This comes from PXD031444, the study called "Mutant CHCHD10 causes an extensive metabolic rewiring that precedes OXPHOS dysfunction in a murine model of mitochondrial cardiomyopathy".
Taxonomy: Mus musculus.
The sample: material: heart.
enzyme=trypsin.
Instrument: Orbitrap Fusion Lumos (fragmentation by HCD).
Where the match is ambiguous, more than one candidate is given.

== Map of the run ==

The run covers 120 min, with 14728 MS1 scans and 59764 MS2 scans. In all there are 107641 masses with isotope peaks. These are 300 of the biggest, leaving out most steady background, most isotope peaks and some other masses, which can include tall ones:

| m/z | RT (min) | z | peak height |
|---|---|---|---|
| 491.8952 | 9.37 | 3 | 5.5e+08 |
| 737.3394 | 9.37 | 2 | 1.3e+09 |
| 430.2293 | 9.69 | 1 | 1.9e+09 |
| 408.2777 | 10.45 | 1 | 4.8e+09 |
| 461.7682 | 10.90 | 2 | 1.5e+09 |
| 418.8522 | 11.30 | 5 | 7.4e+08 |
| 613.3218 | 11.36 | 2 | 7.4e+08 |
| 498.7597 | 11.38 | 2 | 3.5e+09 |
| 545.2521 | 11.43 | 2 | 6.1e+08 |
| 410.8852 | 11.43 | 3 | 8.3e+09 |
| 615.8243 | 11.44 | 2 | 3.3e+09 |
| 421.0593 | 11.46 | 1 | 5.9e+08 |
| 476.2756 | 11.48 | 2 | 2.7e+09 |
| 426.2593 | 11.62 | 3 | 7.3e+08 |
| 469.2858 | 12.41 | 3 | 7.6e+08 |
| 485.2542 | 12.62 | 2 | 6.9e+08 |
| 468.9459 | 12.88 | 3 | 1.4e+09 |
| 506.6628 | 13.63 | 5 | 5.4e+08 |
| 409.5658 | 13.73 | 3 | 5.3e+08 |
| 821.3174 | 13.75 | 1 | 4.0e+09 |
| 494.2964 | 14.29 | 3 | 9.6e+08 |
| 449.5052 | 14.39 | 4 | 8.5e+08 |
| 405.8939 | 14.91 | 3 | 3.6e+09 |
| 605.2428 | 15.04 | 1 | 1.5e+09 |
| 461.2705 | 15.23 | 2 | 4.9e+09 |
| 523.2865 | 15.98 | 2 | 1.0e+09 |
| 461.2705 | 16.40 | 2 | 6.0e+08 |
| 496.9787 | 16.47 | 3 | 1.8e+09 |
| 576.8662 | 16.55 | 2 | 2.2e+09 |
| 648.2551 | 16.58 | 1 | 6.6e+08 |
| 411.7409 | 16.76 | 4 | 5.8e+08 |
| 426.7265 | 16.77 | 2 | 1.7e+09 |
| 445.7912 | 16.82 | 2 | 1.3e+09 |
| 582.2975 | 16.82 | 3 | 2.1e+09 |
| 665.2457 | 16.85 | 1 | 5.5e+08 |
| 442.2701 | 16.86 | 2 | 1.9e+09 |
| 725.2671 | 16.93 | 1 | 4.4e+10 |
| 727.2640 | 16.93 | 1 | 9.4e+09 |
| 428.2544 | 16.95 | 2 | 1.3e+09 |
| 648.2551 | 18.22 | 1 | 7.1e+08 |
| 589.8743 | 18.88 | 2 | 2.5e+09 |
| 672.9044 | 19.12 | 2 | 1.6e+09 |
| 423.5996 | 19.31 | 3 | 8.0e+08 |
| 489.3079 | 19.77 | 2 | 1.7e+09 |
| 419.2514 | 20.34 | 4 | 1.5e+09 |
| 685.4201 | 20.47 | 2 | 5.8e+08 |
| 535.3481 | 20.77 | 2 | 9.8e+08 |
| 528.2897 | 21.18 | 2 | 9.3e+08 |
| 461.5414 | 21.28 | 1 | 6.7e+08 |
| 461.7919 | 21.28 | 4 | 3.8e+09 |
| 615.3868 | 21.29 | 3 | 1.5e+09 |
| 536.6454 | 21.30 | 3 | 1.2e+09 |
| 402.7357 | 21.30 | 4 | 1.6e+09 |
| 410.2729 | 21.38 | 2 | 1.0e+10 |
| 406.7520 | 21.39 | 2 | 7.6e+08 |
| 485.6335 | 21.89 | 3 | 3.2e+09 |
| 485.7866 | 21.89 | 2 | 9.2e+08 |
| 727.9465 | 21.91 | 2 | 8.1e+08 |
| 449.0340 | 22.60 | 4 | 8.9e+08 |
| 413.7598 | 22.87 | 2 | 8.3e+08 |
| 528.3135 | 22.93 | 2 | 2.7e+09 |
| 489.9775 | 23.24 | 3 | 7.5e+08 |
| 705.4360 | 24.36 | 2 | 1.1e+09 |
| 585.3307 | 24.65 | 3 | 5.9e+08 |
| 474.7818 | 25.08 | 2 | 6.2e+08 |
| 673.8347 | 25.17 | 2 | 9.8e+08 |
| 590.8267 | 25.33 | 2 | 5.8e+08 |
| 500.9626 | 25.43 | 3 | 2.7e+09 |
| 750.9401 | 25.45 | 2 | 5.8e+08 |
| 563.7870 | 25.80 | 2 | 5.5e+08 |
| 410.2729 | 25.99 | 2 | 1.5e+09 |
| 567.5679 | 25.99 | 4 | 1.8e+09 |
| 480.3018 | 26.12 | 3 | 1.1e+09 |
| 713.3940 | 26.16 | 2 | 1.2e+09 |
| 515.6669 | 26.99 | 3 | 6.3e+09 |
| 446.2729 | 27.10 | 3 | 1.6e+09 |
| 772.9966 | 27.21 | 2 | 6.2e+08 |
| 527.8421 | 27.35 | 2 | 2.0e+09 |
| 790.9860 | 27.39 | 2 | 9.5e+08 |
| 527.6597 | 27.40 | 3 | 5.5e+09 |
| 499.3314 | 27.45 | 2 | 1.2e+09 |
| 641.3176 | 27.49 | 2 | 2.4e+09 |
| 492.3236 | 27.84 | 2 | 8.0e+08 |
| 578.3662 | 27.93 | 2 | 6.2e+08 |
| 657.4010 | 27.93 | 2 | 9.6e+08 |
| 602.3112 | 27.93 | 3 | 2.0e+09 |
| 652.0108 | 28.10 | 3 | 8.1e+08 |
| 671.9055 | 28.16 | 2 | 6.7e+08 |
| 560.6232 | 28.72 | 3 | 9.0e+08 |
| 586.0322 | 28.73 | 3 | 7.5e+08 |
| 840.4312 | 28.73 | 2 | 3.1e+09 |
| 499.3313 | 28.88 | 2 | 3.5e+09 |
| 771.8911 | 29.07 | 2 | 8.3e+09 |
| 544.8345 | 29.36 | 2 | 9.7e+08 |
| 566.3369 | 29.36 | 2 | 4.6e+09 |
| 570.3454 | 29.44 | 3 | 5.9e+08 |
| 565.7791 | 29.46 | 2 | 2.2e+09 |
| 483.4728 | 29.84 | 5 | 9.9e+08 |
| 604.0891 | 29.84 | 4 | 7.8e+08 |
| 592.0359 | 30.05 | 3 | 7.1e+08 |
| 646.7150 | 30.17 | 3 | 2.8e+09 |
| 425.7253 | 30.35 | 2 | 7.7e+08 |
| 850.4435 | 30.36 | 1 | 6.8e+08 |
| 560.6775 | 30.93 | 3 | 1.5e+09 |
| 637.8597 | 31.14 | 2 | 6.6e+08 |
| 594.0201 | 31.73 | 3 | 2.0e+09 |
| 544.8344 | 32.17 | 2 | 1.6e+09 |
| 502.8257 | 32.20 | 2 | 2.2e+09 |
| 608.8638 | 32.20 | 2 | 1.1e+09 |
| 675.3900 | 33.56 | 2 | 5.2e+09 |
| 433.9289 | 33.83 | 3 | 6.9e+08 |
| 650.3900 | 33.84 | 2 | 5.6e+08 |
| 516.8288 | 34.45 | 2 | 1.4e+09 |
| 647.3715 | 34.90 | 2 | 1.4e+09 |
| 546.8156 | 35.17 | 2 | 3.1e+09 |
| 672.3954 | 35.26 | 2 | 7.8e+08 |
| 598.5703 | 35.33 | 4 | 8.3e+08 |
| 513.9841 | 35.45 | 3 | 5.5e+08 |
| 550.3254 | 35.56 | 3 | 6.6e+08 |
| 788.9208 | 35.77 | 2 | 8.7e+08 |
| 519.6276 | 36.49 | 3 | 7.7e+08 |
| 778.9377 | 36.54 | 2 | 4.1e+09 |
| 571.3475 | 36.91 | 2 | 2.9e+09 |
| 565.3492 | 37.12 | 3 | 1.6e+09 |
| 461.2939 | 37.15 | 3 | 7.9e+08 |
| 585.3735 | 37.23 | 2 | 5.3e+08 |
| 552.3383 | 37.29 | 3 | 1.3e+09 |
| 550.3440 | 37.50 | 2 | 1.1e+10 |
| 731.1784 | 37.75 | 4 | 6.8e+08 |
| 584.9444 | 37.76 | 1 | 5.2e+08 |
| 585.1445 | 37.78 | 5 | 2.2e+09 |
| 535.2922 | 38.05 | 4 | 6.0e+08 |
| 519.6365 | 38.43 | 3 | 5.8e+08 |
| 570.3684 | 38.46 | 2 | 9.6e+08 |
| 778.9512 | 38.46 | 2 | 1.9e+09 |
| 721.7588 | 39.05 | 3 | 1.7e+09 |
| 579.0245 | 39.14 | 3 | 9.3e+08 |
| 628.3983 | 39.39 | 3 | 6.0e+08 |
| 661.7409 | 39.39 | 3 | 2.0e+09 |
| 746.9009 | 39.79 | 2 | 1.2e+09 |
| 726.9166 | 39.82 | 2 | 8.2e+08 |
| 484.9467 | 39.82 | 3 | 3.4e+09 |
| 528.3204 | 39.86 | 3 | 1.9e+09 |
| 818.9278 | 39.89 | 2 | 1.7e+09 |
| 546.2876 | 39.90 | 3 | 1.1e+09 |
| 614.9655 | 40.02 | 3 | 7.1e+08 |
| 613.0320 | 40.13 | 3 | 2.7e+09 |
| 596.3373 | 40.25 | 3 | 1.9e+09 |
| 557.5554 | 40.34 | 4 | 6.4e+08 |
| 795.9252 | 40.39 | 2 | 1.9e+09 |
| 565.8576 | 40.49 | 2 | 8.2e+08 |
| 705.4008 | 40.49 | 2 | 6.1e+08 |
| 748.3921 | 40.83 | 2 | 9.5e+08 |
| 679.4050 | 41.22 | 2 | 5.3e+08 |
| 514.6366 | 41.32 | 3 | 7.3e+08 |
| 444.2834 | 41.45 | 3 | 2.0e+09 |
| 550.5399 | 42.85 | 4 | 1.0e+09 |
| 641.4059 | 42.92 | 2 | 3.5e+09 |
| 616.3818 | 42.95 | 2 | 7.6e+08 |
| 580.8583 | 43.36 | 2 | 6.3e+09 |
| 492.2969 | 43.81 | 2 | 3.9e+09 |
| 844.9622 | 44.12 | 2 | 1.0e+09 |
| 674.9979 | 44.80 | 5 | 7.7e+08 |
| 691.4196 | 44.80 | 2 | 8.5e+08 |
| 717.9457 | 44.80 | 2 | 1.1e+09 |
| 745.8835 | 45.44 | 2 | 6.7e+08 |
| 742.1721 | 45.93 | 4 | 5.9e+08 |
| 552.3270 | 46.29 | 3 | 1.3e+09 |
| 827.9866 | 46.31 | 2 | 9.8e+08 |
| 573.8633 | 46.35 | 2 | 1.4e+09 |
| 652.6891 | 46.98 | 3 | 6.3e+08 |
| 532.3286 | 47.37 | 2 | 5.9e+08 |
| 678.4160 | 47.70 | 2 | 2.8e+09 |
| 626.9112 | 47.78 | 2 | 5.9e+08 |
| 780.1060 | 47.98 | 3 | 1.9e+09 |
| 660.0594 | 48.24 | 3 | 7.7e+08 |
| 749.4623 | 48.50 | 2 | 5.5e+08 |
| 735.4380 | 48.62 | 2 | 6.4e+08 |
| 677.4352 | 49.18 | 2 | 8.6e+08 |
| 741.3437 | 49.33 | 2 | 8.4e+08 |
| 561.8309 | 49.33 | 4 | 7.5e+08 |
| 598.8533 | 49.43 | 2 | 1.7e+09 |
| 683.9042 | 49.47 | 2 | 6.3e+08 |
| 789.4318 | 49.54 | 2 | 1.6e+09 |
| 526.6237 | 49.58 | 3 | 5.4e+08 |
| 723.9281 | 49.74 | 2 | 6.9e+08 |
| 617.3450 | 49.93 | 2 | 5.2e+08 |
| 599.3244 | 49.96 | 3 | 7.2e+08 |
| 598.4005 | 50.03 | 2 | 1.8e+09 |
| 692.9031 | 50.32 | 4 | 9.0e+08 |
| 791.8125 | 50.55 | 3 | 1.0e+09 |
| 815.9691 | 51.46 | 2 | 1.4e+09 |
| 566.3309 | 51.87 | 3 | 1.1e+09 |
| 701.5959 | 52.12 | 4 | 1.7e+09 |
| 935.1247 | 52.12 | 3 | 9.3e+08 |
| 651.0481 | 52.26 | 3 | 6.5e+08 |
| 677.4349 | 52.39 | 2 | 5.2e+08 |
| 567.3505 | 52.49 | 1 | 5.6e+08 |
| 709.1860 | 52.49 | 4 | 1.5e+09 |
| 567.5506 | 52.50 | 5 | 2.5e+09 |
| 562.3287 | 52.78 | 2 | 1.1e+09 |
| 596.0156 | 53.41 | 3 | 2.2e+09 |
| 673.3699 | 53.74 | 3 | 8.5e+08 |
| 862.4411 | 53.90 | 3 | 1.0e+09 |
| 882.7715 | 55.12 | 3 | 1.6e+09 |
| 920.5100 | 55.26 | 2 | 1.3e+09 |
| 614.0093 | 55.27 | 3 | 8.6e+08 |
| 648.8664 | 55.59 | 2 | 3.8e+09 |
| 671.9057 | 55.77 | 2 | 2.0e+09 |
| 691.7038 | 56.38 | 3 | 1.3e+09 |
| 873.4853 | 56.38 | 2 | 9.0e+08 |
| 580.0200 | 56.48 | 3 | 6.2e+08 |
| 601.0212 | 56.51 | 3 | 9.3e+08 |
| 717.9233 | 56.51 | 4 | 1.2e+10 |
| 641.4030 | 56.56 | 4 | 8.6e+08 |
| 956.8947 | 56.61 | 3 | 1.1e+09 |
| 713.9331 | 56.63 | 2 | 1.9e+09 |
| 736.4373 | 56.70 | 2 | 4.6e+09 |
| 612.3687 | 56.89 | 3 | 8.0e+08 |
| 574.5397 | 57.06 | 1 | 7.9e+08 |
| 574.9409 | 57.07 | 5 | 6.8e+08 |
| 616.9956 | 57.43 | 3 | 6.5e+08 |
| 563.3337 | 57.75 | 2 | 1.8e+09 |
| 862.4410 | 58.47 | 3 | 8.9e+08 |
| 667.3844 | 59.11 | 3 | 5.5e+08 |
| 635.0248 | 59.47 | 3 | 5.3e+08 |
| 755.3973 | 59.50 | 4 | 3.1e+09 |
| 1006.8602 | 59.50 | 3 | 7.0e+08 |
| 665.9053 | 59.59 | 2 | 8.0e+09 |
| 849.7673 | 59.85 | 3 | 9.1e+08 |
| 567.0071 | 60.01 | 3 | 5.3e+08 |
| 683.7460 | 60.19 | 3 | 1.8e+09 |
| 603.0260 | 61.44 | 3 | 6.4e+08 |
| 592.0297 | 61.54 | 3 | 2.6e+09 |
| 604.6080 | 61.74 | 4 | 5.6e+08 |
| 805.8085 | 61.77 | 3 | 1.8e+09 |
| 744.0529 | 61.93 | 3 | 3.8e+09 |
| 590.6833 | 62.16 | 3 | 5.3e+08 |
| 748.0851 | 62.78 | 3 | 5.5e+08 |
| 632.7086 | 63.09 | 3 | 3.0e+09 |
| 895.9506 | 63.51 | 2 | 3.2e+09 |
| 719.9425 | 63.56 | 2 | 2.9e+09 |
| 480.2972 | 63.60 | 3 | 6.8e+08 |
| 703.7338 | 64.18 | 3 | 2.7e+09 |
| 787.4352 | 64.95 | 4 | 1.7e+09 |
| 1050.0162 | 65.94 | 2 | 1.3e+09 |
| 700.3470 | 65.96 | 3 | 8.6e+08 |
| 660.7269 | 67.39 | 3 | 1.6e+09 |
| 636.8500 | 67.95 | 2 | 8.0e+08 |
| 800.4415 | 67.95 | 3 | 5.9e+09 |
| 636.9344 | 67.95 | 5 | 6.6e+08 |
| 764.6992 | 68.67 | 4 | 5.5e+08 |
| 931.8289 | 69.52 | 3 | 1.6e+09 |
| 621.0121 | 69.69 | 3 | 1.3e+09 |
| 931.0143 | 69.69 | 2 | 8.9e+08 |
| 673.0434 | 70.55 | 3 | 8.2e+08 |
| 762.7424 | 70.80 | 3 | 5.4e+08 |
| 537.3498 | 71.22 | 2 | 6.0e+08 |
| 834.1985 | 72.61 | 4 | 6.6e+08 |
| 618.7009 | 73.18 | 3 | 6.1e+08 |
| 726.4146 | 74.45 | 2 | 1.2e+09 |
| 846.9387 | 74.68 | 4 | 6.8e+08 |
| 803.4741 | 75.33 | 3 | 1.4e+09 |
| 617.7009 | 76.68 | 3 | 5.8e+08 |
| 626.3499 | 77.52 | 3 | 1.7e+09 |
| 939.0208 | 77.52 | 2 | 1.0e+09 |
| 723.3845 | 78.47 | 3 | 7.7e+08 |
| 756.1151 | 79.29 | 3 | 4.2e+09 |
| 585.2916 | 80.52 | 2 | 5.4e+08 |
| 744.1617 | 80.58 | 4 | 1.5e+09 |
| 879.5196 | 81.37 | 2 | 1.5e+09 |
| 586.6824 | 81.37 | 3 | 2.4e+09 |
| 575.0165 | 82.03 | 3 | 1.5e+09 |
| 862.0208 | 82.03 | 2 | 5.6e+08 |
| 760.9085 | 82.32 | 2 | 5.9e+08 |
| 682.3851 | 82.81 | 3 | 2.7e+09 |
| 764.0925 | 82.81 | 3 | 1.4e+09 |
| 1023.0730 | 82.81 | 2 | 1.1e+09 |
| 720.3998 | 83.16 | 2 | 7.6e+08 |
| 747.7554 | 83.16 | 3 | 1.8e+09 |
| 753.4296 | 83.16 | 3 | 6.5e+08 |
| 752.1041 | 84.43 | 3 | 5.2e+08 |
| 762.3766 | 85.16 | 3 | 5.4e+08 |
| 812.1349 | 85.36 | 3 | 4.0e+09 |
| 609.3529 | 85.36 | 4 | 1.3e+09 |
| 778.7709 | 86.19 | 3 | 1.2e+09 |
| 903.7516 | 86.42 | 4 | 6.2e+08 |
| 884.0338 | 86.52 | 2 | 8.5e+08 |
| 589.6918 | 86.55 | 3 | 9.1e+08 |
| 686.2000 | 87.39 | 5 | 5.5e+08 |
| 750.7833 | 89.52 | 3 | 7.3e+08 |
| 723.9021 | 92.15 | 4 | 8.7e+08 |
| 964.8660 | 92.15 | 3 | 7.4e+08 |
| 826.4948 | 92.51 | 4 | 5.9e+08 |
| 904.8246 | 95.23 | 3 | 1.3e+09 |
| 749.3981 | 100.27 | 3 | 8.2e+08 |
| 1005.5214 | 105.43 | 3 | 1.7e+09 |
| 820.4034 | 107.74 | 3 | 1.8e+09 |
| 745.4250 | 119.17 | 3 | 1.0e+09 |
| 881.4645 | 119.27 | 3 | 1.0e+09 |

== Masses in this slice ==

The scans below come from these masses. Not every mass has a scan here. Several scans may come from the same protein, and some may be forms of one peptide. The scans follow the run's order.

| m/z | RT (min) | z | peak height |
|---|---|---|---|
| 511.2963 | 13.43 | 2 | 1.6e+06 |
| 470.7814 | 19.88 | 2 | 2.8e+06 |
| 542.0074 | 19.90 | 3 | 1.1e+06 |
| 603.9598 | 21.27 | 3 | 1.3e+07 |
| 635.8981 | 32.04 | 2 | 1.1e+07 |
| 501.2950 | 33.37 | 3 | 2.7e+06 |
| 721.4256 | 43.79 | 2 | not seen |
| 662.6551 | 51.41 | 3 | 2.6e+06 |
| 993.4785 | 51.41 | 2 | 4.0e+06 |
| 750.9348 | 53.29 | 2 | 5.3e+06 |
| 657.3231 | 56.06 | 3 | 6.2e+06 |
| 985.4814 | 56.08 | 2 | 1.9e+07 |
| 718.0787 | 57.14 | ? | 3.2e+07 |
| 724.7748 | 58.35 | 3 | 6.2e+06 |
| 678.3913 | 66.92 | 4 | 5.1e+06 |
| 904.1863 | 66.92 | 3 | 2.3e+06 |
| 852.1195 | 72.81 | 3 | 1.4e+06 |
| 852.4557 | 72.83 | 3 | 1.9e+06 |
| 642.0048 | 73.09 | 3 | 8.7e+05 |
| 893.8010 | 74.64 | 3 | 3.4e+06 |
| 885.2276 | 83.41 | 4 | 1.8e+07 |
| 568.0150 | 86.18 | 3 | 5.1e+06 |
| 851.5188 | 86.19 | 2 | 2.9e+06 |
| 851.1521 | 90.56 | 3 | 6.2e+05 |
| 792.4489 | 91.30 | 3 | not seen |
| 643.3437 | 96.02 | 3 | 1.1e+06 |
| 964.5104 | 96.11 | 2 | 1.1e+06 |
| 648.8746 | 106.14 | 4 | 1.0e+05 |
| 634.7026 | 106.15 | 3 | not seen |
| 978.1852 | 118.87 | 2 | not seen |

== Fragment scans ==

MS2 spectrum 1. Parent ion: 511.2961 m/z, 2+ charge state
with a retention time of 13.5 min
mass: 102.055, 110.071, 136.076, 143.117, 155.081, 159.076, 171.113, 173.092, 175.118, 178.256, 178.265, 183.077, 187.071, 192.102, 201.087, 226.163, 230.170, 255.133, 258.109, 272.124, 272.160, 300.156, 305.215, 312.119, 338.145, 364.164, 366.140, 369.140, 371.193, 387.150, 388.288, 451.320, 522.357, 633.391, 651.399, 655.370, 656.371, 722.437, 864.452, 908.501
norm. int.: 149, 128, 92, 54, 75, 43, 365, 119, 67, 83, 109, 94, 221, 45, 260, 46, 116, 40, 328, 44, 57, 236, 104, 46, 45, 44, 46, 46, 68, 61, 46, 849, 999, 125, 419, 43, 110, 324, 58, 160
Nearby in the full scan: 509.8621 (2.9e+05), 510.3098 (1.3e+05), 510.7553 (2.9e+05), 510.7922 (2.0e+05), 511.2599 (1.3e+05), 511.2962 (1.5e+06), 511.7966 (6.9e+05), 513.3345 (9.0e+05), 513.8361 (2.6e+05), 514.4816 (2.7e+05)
Peak assignments: 522.36 y2 | 451.32 y1 | 651.40 y3 | 171.11 b2 | 258.11 internal-GEA | 722.44 y4 | 201.09 internal-EA | 300.16 b3 | 187.07 internal-GE | 908.50 y6 | 102.06 immonium E | 633.39 y3-H2O | 173.09 internal-EA-CO | 305.22 intact tag | 183.08 internal-EA-H2O | 371.19 b4 | 387.15 internal-GEAE | 272.16 a3 | 143.12 a2 | 272.12 internal-AEA | 159.08 internal-GE-CO
Top hit: IGEAEAK[TMTpro]
P(correct): 99%

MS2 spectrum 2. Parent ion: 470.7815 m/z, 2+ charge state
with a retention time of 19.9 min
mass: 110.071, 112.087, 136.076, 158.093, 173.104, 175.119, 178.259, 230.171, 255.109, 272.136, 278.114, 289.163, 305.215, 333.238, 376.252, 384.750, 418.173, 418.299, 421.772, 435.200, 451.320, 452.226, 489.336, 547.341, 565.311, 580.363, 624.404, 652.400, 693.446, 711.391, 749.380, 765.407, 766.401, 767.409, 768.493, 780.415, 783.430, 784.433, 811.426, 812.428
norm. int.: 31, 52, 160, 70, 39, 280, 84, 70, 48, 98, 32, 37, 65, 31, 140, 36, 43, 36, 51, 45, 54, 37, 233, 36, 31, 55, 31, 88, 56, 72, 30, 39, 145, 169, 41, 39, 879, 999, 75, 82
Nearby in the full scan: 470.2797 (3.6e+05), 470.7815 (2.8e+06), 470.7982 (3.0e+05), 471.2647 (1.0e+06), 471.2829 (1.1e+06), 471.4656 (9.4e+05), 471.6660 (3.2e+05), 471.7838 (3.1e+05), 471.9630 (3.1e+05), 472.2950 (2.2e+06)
Peak assignments: no assignments
Top hit: none found

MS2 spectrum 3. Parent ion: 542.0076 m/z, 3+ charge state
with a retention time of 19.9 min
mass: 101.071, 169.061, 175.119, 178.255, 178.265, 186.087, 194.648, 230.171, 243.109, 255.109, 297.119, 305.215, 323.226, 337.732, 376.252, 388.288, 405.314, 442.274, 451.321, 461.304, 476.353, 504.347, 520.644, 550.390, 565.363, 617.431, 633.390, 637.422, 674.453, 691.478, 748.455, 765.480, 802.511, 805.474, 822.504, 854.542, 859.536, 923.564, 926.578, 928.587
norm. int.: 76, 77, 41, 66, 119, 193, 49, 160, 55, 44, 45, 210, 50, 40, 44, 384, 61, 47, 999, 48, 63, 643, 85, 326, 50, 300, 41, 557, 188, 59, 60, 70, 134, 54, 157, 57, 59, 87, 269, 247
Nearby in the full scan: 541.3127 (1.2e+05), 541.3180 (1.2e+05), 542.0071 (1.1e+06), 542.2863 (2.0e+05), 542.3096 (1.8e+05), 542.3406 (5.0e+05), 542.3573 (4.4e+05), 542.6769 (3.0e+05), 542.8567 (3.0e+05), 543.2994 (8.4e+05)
Peak assignments: 451.32 y1 | 504.35 b2 | 637.42 y3 | 550.39 y2 | 617.43 b3 | 305.22 intact tag | 186.09 internal-GQ | 674.45 b4 | 822.50 y5 | 802.51 b5 | 101.07 immonium Q | 765.48 y4 | 476.35 a2 | 405.31 a1 | 748.46 y4-NH3 | 859.54 b6 | 243.11 internal-GQG | 805.47 y5-NH3 | 337.73 b4^2
Top hit: K[TMTpro]ALGQGQSVK[TMTpro]
P(correct): 90%
Competing matches: [TMTpro]-KALGQGQSVK[TMTpro] (5%)

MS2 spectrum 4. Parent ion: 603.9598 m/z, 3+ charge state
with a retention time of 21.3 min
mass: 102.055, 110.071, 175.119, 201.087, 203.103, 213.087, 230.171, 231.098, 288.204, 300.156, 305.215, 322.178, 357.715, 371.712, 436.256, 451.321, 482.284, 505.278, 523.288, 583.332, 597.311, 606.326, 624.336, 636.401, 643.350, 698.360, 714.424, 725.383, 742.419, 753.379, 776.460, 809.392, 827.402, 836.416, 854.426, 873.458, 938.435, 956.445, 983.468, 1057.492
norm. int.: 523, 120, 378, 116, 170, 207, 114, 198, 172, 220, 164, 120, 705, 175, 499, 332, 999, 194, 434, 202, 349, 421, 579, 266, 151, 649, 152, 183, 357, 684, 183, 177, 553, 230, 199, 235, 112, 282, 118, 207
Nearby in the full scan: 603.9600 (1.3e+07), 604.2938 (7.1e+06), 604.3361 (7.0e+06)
Peak assignments: 482.28 y4 | 753.38 b4 | 698.36 y6 | 624.34 b3 | 827.40 y7 | 102.06 immonium E | 436.26 b1 | 523.29 b2 | 606.33 b3-H2O | 175.12 y1 | 597.31 y5 | 956.45 y8 | 836.42 b5-H2O | 1057.49 y9 | 213.09 internal-TE-H2O | 854.43 b5 | 231.10 internal-TE | 505.28 b2-H2O | 725.38 a4 | 809.39 y7-H2O | 288.20 y2 | 203.10 internal-TE-CO | 305.22 intact tag | 110.07 immonium H | 983.47 b6 | 938.44 y8-H2O
Top hit: [TMTpro]-MSTETEETDGHLR
P(correct): 99%

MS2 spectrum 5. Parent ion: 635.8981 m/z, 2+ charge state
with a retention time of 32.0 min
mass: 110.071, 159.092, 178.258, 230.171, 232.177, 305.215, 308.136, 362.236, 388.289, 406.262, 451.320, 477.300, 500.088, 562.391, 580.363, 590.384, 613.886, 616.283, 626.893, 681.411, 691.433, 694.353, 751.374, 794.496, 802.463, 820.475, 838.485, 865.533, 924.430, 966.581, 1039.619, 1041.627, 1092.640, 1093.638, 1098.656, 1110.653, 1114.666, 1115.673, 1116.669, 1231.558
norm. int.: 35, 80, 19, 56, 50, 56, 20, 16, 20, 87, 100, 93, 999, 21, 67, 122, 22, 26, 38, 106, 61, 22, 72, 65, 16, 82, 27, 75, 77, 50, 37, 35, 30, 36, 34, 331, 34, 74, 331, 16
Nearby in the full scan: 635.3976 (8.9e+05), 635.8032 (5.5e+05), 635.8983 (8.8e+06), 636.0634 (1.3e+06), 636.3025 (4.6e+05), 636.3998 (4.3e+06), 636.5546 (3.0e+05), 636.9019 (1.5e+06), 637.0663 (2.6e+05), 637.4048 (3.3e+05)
Peak assignments: 590.38 b3 | 681.41 y6 | 477.30 b2 | 406.26 b1 | 865.53 y8 | 794.50 y7 | 305.22 intact tag | 966.58 b7-NH3 | 626.89 parent-H2O^2 | 562.39 a3
Top hit: [TMTpro]-TAIPAQPLR
P(correct): 30%

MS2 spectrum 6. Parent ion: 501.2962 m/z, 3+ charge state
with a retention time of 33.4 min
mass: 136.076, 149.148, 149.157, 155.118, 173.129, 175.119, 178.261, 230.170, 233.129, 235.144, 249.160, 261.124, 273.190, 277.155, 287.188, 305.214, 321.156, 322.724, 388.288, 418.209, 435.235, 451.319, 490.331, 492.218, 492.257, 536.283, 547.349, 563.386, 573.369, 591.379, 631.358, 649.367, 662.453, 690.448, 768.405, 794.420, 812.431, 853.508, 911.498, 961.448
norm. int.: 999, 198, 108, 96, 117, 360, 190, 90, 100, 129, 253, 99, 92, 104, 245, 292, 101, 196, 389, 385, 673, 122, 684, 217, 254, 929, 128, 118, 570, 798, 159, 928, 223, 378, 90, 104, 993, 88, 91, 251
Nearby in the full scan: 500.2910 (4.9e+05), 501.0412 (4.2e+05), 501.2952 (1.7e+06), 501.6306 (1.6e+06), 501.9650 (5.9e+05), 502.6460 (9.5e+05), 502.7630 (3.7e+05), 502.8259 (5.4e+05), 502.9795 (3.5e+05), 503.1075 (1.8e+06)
Peak assignments: 136.08 immonium Y | 812.43 y6 | 536.28 y4 | 649.37 y5 | 591.38 b3 | 490.33 b2 | 435.24 y3 | 573.37 b3-H2O | 418.21 y3-NH3 | 690.45 b4 | 175.12 y1 | 305.21 intact tag | 249.16 internal-YL-CO | 287.19 b3-H2O^2 | 662.45 a4 | 631.36 y5-H2O | 563.39 a3 | 794.42 y6-H2O | 277.16 internal-YL | 321.16 y2-NH3 | 233.13 internal-PY-CO | 261.12 internal-PY | 911.50 y7 | 853.51 b5
Top hit: K[TMTpro]GTVYLTPYR
P(correct): 98%

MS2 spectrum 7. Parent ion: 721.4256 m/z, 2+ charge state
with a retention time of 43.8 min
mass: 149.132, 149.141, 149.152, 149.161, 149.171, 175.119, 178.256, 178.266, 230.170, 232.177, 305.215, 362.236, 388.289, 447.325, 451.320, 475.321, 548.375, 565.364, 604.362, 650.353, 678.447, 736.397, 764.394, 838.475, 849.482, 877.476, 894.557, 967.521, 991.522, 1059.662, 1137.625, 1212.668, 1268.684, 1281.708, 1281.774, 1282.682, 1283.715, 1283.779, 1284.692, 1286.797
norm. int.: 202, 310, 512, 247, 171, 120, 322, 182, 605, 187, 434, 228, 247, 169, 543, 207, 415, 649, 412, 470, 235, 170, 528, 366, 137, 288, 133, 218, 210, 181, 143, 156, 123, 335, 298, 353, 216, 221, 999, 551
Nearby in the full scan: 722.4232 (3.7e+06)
Peak assignments: 565.36 y2 | 451.32 y1 | 764.39 b4 | 305.22 intact tag | 604.36 b3 | 838.48 y4 | 877.48 b5 | 678.45 y3 | 362.24 b1 | 967.52 y5 | 991.52 b6 | 475.32 b2 | 736.40 a4 | 447.33 a2 | 849.48 a5
Top hit: [TMTpro]-GLEC[Carbamidomethyl]INK[TMTpro]
P(correct): 90%

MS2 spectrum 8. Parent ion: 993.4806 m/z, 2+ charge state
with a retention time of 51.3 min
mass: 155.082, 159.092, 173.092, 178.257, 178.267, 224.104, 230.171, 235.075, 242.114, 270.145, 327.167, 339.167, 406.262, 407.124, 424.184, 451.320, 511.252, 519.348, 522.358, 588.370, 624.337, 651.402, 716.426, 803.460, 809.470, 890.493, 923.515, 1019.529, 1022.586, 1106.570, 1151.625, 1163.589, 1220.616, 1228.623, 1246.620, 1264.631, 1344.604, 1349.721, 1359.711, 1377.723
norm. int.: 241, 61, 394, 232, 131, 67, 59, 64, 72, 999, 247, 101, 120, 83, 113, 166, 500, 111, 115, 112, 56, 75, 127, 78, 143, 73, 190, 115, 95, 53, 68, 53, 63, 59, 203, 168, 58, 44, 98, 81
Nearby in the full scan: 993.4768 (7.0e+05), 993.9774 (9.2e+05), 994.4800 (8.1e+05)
Peak assignments: 923.52 y6 | 451.32 y1 | 809.47 y5 | 522.36 y2 | 1022.59 y7 | 407.12 b4 | 651.40 y3 | 1151.63 y8 | 235.08 b2 | 159.09 immonium W
Top hit: M[Oxidation]SGDWELEVNGTEAK[TMTpro]
P(correct): 99%

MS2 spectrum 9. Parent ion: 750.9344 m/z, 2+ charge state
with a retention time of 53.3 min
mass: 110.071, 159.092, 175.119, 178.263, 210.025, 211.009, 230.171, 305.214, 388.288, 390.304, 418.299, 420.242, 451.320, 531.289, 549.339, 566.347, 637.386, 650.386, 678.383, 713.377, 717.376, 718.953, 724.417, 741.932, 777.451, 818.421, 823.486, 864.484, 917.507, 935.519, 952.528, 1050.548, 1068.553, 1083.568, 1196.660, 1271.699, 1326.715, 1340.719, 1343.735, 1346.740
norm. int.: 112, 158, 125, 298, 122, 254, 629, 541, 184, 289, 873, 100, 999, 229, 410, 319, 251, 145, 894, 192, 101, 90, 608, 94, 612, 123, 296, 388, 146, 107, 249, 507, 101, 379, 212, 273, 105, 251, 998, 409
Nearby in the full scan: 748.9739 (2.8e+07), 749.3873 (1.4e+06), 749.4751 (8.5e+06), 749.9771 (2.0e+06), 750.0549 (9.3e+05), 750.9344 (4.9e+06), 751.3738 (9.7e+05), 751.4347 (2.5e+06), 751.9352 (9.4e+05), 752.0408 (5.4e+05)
Peak assignments: 451.32 y1 | 678.38 b3 | 418.30 b1 | 777.45 b4 | 724.42 y4 | 305.21 intact tag | 1050.55 b7 | 549.34 b2 | 864.48 b5 | 1083.57 y7 | 566.35 y2 | 823.49 y5 | 390.30 a1 | 637.39 y3 | 952.53 y6 | 917.51 b6-H2O | 650.39 a3 | 935.52 b6 | 741.93 parent-H2O^2
Top hit: [TMTpro]-LMEVSADK[TMTpro]
P(correct): 99%

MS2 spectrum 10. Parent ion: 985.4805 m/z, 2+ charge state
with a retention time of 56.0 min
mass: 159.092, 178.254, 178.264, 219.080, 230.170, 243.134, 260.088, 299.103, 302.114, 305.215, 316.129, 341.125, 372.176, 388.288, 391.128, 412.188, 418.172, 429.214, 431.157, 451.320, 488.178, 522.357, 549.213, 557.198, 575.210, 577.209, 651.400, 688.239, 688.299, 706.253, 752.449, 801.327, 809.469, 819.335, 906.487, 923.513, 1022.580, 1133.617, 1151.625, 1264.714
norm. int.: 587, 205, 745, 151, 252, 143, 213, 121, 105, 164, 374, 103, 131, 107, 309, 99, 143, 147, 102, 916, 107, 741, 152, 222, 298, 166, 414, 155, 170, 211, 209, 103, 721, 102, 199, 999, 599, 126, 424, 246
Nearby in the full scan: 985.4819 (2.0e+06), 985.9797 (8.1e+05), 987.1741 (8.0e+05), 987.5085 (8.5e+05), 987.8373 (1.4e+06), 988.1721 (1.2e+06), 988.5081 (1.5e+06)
Relative to scan 8, this peptide measures about 16.00 Da lighter. The peaks in common include that scan's y1, y2, y3, y5, y6, y7 and y8. Moved by the same mass: scan 8's b2 to 219.08, b4 to 391.13.
Peak assignments: 923.51 y6 | 451.32 y1 | 522.36 y2 | 809.47 y5 | 1022.58 y7 | 159.09 immonium W | 1151.63 y8 | 651.40 y3 | 316.13 internal-WE | 391.13 b4 | 1264.71 y9 | 260.09 internal-SGD | 706.25 b6 | 752.45 y4 | 906.49 y6-NH3 | 577.21 b5 | 305.22 intact tag | 688.24 b6-H2O | 549.21 a5 | 219.08 b2 | 429.21 internal-WEL | 243.13 internal-EL | 372.18 internal-ELE | 1133.62 y8-H2O | 488.18 internal-GDWE | 302.11 internal-DW | 801.33 b7-H2O | 431.16 internal-DWE | 819.34 b7
Top hit: MSGDWELEVNGTEAK[TMTpro]
P(correct): 99%

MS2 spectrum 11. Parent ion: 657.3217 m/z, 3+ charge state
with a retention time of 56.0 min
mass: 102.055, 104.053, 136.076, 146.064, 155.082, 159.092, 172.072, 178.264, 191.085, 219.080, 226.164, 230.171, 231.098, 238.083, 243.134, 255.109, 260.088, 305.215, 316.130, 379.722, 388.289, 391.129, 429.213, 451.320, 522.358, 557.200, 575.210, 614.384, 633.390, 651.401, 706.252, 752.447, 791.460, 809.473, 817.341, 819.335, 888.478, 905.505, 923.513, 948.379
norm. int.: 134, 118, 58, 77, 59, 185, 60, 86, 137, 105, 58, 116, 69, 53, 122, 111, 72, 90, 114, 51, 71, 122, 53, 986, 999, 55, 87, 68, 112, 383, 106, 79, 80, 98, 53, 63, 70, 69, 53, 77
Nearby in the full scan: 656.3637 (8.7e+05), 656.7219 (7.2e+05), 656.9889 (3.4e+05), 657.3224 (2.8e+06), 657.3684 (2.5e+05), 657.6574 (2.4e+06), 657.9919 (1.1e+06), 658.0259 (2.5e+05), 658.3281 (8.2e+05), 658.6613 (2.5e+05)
Same neutral mass as scan 10, in a different charge state and at about the same time. Shared peaks include scan 10's b6, b7, y1, y2, y3, y4, y5 and y6.
Peak assignments: 522.36 y2 | 451.32 y1 | 651.40 y3 | 159.09 immonium W | 191.09 a2 | 102.06 immonium E | 243.13 internal-EL | 391.13 b4 | 104.05 immonium M | 316.13 internal-WE | 633.39 y3-H2O | 706.25 b6 | 219.08 b2 | 809.47 y5 | 305.22 intact tag | 791.46 y5-H2O | 752.45 y4 | 948.38 b8 | 260.09 internal-SGD | 905.51 y6-H2O | 231.10 internal-TE | 819.34 b7 | 172.07 internal-NG | 226.16 y1^2 | 923.51 y6 | 429.21 internal-WEL
Top hit: MSGDWELEVNGTEAK[TMTpro]
P(correct): 99%

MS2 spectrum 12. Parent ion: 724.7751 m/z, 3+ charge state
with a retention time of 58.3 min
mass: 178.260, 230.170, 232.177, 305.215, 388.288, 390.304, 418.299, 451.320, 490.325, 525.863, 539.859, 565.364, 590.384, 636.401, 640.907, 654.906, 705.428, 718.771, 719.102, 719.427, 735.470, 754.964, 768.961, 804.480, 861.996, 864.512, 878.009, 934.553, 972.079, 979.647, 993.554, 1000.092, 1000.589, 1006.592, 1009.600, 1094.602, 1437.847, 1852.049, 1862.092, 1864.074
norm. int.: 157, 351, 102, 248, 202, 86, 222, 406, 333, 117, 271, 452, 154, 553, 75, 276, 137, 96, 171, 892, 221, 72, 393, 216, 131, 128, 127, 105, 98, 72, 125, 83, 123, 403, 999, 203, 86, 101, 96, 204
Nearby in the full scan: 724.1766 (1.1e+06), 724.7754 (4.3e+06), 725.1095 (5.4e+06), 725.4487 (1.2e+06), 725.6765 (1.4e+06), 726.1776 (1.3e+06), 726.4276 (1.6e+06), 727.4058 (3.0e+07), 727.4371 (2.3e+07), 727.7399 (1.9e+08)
Peak assignments: 719.43 b7^2 | 636.40 y3 | 565.36 y2 | 451.32 y1 | 768.96 b8^2 | 490.33 b3^2 | 654.91 b6^2 | 539.86 b4^2 | 305.22 intact tag | 418.30 b1 | 735.47 y4 | 804.48 b9^2 | 1094.60 y7 | 719.10 parent-NH3^3 | 590.38 b5^2 | 864.51 y5 | 878.01 y10^2 | 993.55 y6 | 718.77 parent-H2O^3 | 1437.85 b7 | 390.30 a1 | 979.65 b3
Top hit: [TMTpro]-IK[TMTpro]EVTEEVANK[TMTpro]
P(correct): 99%

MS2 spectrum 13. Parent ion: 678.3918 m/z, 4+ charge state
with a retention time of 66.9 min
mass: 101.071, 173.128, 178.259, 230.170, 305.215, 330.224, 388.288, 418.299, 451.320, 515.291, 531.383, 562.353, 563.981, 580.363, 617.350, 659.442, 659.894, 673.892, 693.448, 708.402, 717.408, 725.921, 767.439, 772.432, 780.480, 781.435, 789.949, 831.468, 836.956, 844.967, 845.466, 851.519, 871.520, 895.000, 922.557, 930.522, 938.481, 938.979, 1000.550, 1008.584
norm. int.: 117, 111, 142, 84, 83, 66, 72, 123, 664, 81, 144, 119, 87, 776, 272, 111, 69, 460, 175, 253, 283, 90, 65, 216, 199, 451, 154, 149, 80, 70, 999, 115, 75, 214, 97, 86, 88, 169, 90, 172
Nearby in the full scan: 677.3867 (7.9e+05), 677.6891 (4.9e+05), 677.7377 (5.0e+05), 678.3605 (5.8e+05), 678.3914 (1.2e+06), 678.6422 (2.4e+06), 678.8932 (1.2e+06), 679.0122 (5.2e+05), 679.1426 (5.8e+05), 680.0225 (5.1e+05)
Peak assignments: 845.47 b12^2 | 580.36 y2 | 451.32 y1 | 673.89 b9^2 | 781.44 b11^2 | 717.41 b10^2 | 617.35 b8^2 | 708.40 b10-H2O^2 | 772.43 b11-H2O^2 | 895.00 b13^2 | 780.48 y4 | 693.45 y3 | 1008.58 b6 | 531.38 b2 | 418.30 b1 | 562.35 y2-H2O | 101.07 immonium Q | 851.52 y5 | 659.44 b3 | 922.56 y6 | 1000.55 b16-H2O^2 | 930.52 b14^2 | 305.22 intact tag | 836.96 b12-NH3^2 | 871.52 b5
Top hit: [TMTpro]-LIQPDHPQISQQVAASLEK[TMTpro]
P(correct): 99%

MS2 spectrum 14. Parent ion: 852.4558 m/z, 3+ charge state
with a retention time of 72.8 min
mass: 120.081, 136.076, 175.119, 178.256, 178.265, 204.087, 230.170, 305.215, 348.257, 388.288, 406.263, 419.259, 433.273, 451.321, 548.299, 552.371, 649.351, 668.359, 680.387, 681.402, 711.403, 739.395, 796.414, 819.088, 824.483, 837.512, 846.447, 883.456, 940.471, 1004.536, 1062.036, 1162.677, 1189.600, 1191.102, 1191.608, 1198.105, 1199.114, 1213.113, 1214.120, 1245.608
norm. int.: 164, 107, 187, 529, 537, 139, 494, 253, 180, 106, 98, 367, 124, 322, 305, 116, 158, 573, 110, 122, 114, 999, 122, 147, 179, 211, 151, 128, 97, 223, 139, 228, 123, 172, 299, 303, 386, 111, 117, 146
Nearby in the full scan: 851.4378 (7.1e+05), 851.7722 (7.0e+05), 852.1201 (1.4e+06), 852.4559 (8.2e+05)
Peak assignments: 419.26 y4^2 | 451.32 y1 | 548.30 b2 | 305.22 intact tag | 1162.68 y7 | 837.51 y4 | 120.08 immonium F | 649.35 b3 | 846.45 parent-NH3^3 | 1245.61 b9 | 883.46 b5 | 433.27 b1 | 796.41 b4 | 552.37 y2 | 940.47 b6
Top hit: [TMTpro]-QDTFSGTGFFPLDRETK[TMTpro] isolated at M+1
P(correct): 99%

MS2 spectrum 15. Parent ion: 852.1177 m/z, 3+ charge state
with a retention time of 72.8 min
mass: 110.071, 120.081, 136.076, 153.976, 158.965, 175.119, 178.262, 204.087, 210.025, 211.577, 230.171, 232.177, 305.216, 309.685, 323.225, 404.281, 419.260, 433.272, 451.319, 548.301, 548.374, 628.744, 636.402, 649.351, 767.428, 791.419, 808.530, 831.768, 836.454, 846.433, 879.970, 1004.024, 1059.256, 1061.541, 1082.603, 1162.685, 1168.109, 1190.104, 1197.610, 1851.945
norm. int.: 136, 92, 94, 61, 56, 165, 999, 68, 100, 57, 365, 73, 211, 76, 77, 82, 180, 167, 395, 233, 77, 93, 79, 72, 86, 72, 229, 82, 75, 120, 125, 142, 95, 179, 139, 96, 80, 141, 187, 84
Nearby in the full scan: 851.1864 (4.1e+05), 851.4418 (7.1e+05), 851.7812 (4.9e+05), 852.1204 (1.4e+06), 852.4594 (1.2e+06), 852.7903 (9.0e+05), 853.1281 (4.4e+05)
Peak assignments: 451.32 y1 | 548.30 b2 | 305.22 intact tag | 419.26 y4^2 | 1061.54 y16^2 | 433.27 b1 | 1004.02 y15^2 | 879.97 y13^2 | 120.08 immonium F | 836.45 y12^2 | 649.35 b3
Top hit: [TMTpro]-QDTFSGTGFFPLDRETK[TMTpro]
P(correct): 99%

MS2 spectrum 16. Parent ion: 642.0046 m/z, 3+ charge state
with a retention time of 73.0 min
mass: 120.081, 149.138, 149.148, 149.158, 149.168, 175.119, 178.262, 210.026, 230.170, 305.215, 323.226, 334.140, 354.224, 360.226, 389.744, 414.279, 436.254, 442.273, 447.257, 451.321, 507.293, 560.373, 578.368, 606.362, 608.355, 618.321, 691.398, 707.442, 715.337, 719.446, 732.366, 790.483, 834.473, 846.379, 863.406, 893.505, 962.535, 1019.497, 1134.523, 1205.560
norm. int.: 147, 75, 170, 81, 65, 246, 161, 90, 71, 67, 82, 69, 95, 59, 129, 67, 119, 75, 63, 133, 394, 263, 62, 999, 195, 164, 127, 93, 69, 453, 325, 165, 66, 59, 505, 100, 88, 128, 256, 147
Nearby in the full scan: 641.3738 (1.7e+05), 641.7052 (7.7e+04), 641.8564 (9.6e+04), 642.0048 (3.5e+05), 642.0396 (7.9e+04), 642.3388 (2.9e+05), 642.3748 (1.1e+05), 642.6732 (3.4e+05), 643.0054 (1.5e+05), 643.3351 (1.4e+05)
Peak assignments: 606.36 b3 | 863.41 y7 | 719.45 b4 | 507.29 b2 | 732.37 y6 | 1134.52 y10 | 175.12 y1 | 790.48 b5 | 618.32 y5 | 1205.56 y11 | 1019.50 y9 | 436.25 b1 | 962.54 b7 | 715.34 y6-NH3 | 305.22 intact tag | 578.37 a3 | 846.38 y7-NH3
Top hit: [TMTpro]-MAVLAN[Deamidated]GVMNSLQDR
P(correct): 99%

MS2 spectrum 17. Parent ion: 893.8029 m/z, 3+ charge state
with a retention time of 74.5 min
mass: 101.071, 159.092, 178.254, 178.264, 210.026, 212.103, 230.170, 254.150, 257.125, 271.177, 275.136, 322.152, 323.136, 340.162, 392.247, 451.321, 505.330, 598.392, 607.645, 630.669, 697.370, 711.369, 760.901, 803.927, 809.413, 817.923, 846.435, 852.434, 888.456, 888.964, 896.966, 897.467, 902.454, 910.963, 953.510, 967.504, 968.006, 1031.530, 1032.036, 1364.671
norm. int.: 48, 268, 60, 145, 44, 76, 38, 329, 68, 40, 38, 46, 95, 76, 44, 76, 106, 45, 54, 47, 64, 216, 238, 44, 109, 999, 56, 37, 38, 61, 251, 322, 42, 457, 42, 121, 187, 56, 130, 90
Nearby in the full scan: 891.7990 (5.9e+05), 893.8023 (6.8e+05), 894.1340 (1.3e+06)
Peak assignments: no assignments
Top hit: no reliable match

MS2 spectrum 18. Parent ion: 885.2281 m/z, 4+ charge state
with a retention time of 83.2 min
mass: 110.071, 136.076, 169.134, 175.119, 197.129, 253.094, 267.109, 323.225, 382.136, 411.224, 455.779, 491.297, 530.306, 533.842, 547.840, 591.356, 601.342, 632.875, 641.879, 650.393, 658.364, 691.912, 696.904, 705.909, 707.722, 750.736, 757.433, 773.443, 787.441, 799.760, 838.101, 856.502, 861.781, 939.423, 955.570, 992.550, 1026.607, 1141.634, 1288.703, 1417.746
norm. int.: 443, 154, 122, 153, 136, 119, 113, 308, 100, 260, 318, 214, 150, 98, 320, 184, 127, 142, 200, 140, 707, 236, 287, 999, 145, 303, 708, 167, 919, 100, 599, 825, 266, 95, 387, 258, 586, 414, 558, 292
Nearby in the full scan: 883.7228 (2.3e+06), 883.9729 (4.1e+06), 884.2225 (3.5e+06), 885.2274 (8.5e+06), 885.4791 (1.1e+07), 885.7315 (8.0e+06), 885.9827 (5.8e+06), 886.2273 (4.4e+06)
Peak assignments: 856.50 b5-H2O | 136.08 immonium Y | 175.12 y1
Top hit: [TMTpro]-GNVWLIPPQTYLQAEAEEGRNMEK[TMTpro]R
P(correct): 60%

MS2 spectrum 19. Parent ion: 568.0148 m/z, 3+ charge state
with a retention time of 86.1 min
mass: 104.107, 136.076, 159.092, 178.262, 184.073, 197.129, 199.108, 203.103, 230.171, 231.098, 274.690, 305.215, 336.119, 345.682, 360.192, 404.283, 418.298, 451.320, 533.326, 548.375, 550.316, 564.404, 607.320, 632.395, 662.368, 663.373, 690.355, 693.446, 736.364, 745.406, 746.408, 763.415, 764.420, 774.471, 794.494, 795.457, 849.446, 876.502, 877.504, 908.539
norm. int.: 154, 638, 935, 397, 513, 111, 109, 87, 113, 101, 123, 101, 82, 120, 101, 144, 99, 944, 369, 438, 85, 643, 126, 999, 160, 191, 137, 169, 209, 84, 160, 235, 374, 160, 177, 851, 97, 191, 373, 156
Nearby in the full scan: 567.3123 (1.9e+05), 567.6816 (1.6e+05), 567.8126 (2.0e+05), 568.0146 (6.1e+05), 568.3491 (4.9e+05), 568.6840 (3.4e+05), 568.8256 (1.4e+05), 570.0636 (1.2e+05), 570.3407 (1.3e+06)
Peak assignments: 632.40 b3 | 451.32 y1 | 795.46 b4 | 564.40 y2 | 136.08 immonium Y | 533.33 b2 | 794.49 y4 | 693.45 y3 | 908.54 b5 | 404.28 b1 | 231.10 internal-TE | 305.22 intact tag | 203.10 internal-TE-CO
Top hit: [TMTpro]-VEVYLTELK[TMTpro]
P(correct): 99%

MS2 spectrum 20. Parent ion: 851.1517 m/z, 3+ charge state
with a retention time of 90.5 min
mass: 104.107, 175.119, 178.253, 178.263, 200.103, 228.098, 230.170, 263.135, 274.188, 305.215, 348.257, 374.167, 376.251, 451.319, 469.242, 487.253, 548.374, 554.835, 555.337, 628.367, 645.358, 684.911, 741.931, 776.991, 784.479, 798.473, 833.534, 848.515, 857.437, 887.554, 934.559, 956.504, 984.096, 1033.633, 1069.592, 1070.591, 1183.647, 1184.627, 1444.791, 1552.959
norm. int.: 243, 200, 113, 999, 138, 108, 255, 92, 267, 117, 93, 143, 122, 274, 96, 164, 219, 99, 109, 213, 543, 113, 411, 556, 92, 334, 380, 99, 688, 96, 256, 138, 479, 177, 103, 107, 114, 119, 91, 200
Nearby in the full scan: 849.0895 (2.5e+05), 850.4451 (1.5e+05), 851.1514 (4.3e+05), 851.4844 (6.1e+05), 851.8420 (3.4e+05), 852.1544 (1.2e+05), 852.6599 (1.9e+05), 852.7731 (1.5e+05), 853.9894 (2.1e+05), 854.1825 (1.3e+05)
Peak assignments: 857.44 y7 | 645.36 y5 | 741.93 b8^2 | 798.47 b9^2 | 274.19 y2 | 628.37 b6^2 | 175.12 y1 | 956.50 y8 | 376.25 b1 | 305.22 intact tag | 684.91 b7^2 | 555.34 b5^2+i | 1070.59 y9+i | 1069.59 y9 | 554.84 b5^2 | 348.26 a1
Top hit: [TMTpro]-AGK[TMTpro]NEFLNLVPDIEEVR
P(correct): 99%

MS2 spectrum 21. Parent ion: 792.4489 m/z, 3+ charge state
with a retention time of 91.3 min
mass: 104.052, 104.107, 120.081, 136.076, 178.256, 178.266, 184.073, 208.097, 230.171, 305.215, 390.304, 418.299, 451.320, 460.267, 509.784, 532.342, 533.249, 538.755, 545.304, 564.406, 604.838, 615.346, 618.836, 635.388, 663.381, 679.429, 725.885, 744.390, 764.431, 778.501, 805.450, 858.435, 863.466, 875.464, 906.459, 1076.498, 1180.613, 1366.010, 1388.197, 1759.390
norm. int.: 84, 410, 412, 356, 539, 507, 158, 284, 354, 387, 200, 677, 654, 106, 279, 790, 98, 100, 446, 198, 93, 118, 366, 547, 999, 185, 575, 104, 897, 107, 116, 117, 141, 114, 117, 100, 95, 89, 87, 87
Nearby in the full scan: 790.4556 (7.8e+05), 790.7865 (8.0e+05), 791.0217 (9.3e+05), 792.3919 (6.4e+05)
Peak assignments: 451.32 y1 | 725.89 b12^2 | 545.30 b9^2 | 120.08 immonium F | 305.22 intact tag | 618.84 b10^2 | 509.78 b8^2 | 564.41 y2 | 679.43 y3 | 906.46 b15^2 | 778.50 y4
Top hit: [TMTpro]-RGSEGGVAAFVDFVDIK[TMTpro]
P(correct): 99%

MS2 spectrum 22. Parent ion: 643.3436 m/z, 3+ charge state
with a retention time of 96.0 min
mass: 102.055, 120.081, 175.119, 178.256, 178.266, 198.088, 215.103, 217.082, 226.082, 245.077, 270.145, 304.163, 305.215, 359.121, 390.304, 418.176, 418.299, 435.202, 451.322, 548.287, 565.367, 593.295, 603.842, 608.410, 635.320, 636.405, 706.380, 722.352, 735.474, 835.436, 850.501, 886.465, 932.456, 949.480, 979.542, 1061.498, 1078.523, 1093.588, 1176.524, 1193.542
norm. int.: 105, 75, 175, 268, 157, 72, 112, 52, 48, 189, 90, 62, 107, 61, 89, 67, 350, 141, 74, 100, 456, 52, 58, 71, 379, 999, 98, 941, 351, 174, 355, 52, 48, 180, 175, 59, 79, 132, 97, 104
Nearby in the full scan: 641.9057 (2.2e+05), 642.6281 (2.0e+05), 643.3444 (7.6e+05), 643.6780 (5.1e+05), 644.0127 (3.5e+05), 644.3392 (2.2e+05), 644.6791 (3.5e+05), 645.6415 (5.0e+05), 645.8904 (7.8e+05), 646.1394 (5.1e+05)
Peak assignments: 636.41 b3 | 722.35 y6 | 565.37 b2 | 635.32 y5 | 850.50 b5 | 735.47 b4 | 418.30 b1 | 245.08 internal-DE | 949.48 y8 | 979.54 b6 | 175.12 y1 | 835.44 y7 | 435.20 y3 | 1093.59 b7 | 215.10 internal-VD | 305.22 intact tag | 102.06 immonium E | 1193.54 y10 | 548.29 y4 | 1176.52 y10-NH3 | 390.30 a1 | 1078.52 y9 | 120.08 immonium F | 608.41 a3 | 418.18 y3-NH3 | 304.16 y2 | 359.12 internal-DEN | 1061.50 y9-NH3 | 217.08 internal-DE-CO | 932.46 y8-NH3
Top hit: [TMTpro]-IFAVDENLSSIMER
P(correct): 99%

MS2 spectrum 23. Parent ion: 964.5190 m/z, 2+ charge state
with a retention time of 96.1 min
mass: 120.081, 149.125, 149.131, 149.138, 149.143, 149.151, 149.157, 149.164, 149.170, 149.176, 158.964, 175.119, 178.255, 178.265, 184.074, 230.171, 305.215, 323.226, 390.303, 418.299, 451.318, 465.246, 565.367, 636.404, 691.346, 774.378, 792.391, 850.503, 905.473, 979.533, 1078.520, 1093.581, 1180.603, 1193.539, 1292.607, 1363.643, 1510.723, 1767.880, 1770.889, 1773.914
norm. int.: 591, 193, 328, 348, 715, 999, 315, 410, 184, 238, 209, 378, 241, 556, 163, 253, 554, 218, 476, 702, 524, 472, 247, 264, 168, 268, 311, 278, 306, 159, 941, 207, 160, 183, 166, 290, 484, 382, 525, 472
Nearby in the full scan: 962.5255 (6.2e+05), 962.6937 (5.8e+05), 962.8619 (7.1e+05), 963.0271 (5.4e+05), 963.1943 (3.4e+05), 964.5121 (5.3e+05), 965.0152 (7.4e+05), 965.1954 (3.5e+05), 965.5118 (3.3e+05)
Same neutral mass as scan 22, at another charge and at about the same time. The peaks in common include that scan's b2, b3, b5, b6, b7, y1, y9 and y10.
Peak assignments: 1078.52 y9 | 418.30 b1 | 120.08 immonium F | 305.22 intact tag | 1510.72 y13 | 390.30 a1 | 175.12 y1 | 1363.64 y12 | 850.50 b5 | 636.40 b3 | 565.37 b2 | 1093.58 b7 | 1193.54 y10 | 1292.61 y11 | 979.53 b6
Top hit: [TMTpro]-IFAVDENLSSIMER
P(correct): 90%

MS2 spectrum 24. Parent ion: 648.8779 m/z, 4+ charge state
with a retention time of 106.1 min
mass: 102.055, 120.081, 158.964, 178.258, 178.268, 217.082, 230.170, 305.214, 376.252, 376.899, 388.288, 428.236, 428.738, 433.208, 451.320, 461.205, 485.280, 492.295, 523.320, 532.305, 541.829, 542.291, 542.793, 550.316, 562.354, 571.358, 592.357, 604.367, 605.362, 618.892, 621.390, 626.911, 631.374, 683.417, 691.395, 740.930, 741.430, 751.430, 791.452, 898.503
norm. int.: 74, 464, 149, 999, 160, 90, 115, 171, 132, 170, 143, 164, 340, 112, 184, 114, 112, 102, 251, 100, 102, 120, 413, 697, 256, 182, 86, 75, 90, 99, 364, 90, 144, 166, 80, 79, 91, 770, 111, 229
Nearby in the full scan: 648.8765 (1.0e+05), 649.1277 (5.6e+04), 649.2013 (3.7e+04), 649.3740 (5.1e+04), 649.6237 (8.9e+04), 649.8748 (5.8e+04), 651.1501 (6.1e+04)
Peak assignments: 751.43 b4 | 120.08 immonium F | 562.35 y2 | 523.32 b2 | 898.50 b5 | 451.32 y1 | 305.21 intact tag | 683.42 y6^2 | 376.25 b1 | 791.45 y8^2 | 618.89 y5^2 | 741.43 y7^2+i | 691.40 y3 | 740.93 y7^2 | 102.06 immonium E
Top hit: [TMTpro]-AFVEFLTDEIK[TMTpro]EE[Dehydrated]K[TMTpro]
P(correct): 60%
Competing matches: [TMTpro]-AFVEFLTDEIK[TMTpro]E[Dehydrated]EK[TMTpro] (15%); [TMTpro]-AFVEFLTDE[Dehydrated]IK[TMTpro]EEK[TMTpro] (5%)

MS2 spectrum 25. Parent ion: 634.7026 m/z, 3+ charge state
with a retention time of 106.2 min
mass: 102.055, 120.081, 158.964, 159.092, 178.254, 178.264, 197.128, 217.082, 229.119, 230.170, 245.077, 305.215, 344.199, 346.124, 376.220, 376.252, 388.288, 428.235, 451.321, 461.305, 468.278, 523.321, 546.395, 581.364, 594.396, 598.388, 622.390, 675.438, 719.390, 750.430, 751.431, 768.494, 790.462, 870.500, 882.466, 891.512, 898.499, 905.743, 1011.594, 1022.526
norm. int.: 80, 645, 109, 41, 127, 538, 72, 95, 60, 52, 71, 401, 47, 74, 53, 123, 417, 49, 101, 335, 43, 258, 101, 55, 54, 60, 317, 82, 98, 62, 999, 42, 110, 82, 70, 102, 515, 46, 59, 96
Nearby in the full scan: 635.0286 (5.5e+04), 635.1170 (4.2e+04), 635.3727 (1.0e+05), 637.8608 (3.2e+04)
Peak assignments: 751.43 b4 | 120.08 immonium F | 898.50 b5 | 305.22 intact tag | 622.39 b3 | 523.32 b2 | 376.25 b1 | 790.46 y4 | 891.51 y5 | 451.32 y1 | 546.40 y2-H2O | 217.08 internal-TD | 870.50 a5 | 675.44 y3 | 102.06 immonium E | 229.12 internal-VE | 1011.59 b6 | 594.40 a3
Top hit: [TMTpro]-AFVEFLTDE[Dehydrated]IK[TMTpro]
P(correct): 40%
Competing matches: [TMTpro]-AFVEFLTD[Dehydrated]EIK[TMTpro] (30%)

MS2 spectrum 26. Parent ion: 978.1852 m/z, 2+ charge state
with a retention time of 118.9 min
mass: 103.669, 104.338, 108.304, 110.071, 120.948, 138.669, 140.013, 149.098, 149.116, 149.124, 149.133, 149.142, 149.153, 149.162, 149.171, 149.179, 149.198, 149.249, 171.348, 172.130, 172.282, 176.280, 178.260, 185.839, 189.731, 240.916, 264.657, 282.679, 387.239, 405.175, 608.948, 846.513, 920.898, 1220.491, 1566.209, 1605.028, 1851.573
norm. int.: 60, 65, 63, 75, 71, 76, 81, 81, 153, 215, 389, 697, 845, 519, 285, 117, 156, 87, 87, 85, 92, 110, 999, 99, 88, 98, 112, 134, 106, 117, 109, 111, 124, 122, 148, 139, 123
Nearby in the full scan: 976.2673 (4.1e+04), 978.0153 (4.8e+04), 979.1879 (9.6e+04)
Peak assignments: no assignments
Top hit: unassigned

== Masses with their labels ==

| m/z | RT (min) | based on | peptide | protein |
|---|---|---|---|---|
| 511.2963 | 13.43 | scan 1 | IGEAEAK[TMTpro] | Flot1 |
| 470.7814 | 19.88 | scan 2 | unlabelled | - |
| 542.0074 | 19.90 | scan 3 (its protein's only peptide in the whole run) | K[TMTpro]ALGQGQSVK[TMTpro] (site uncertain) | Nmnat3 (rests on one peptide) |
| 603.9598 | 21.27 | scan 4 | [TMTpro]-MSTETEETDGHLR | Usp15 |
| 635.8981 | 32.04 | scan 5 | [TMTpro]-TAIPAQPLR (only a guess) | C1qbp, if the peptide is right |
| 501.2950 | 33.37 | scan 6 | K[TMTpro]GTVYLTPYR | Wbp2 |
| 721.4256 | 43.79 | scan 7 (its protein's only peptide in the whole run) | [TMTpro]-GLEC[Carbamidomethyl]INK[TMTpro] | Ifi204 (or a close relative) (rests on one peptide) |
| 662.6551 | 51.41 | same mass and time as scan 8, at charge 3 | M[Oxidation]SGDWELEVNGTEAK[TMTpro] | C1qbp |
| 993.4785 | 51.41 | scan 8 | M[Oxidation]SGDWELEVNGTEAK[TMTpro] | C1qbp |
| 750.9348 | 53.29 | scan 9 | [TMTpro]-LMEVSADK[TMTpro] | Ssb |
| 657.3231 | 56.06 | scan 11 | MSGDWELEVNGTEAK[TMTpro] | C1qbp |
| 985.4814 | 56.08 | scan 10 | MSGDWELEVNGTEAK[TMTpro] | C1qbp |
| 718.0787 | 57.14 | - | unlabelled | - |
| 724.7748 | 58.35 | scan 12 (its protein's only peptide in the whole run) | [TMTpro]-IK[TMTpro]EVTEEVANK[TMTpro] | Mfn1 (rests on one peptide) |
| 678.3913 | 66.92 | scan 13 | [TMTpro]-LIQPDHPQISQQVAASLEK[TMTpro] | Herc4 |
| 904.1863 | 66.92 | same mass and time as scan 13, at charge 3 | [TMTpro]-LIQPDHPQISQQVAASLEK[TMTpro] | Herc4 |
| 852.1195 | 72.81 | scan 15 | [TMTpro]-QDTFSGTGFFPLDRETK[TMTpro] | Usp15 |
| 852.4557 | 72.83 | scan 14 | [TMTpro]-QDTFSGTGFFPLDRETK[TMTpro] isolated at M+1 | Usp15 |
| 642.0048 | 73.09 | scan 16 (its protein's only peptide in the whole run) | [TMTpro]-MAVLAN[Deamidated]GVMNSLQDR | Arfgap2 (rests on one peptide) |
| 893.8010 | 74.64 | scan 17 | unlabelled | - |
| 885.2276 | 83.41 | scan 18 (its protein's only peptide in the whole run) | [TMTpro]-GNVWLIPPQTYLQAEAEEGRNMEK[TMTpro]R (uncertain) | Cul7, if the peptide is right (rests on one peptide) |
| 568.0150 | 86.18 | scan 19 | [TMTpro]-VEVYLTELK[TMTpro] | Usp15 |
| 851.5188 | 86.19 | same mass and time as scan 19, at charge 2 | [TMTpro]-VEVYLTELK[TMTpro] | Usp15 |
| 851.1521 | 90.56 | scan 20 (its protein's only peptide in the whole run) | [TMTpro]-AGK[TMTpro]NEFLNLVPDIEEVR | Kif1b (rests on one peptide) |
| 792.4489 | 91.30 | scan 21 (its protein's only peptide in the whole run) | [TMTpro]-RGSEGGVAAFVDFVDIK[TMTpro] | Spen (rests on one peptide) |
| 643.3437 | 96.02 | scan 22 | [TMTpro]-IFAVDENLSSIMER | Usp15 |
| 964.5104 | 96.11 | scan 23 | [TMTpro]-IFAVDENLSSIMER | Usp15 |
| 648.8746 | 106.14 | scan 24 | [TMTpro]-AFVEFLTDEIK[TMTpro]EE[Dehydrated]K[TMTpro] (site uncertain) | C1qbp |
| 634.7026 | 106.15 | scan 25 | [TMTpro]-AFVEFLTDE[Dehydrated]IK[TMTpro] (only a guess) | C1qbp, if the peptide is right |
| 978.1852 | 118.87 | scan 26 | unlabelled | - |

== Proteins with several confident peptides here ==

- Scans 4, 14, 15, 19, 22 and 23: 4 peptides of Ubiquitin carboxyl-terminal hydrolase 15 (Usp15, Q8R5H1). These scans cover residues 129-137, 533-546, 620-632 and 933-949 of its 981 residues.
- Scans 8, 10, 11 and 24: 2 peptides of Complement component 1 Q subcomponent-binding protein, mitochondrial (C1qbp, O35658). These scans cover residues 78-91 and 102-116 of its 278 residues. Scans 5 and 25 may belong here too.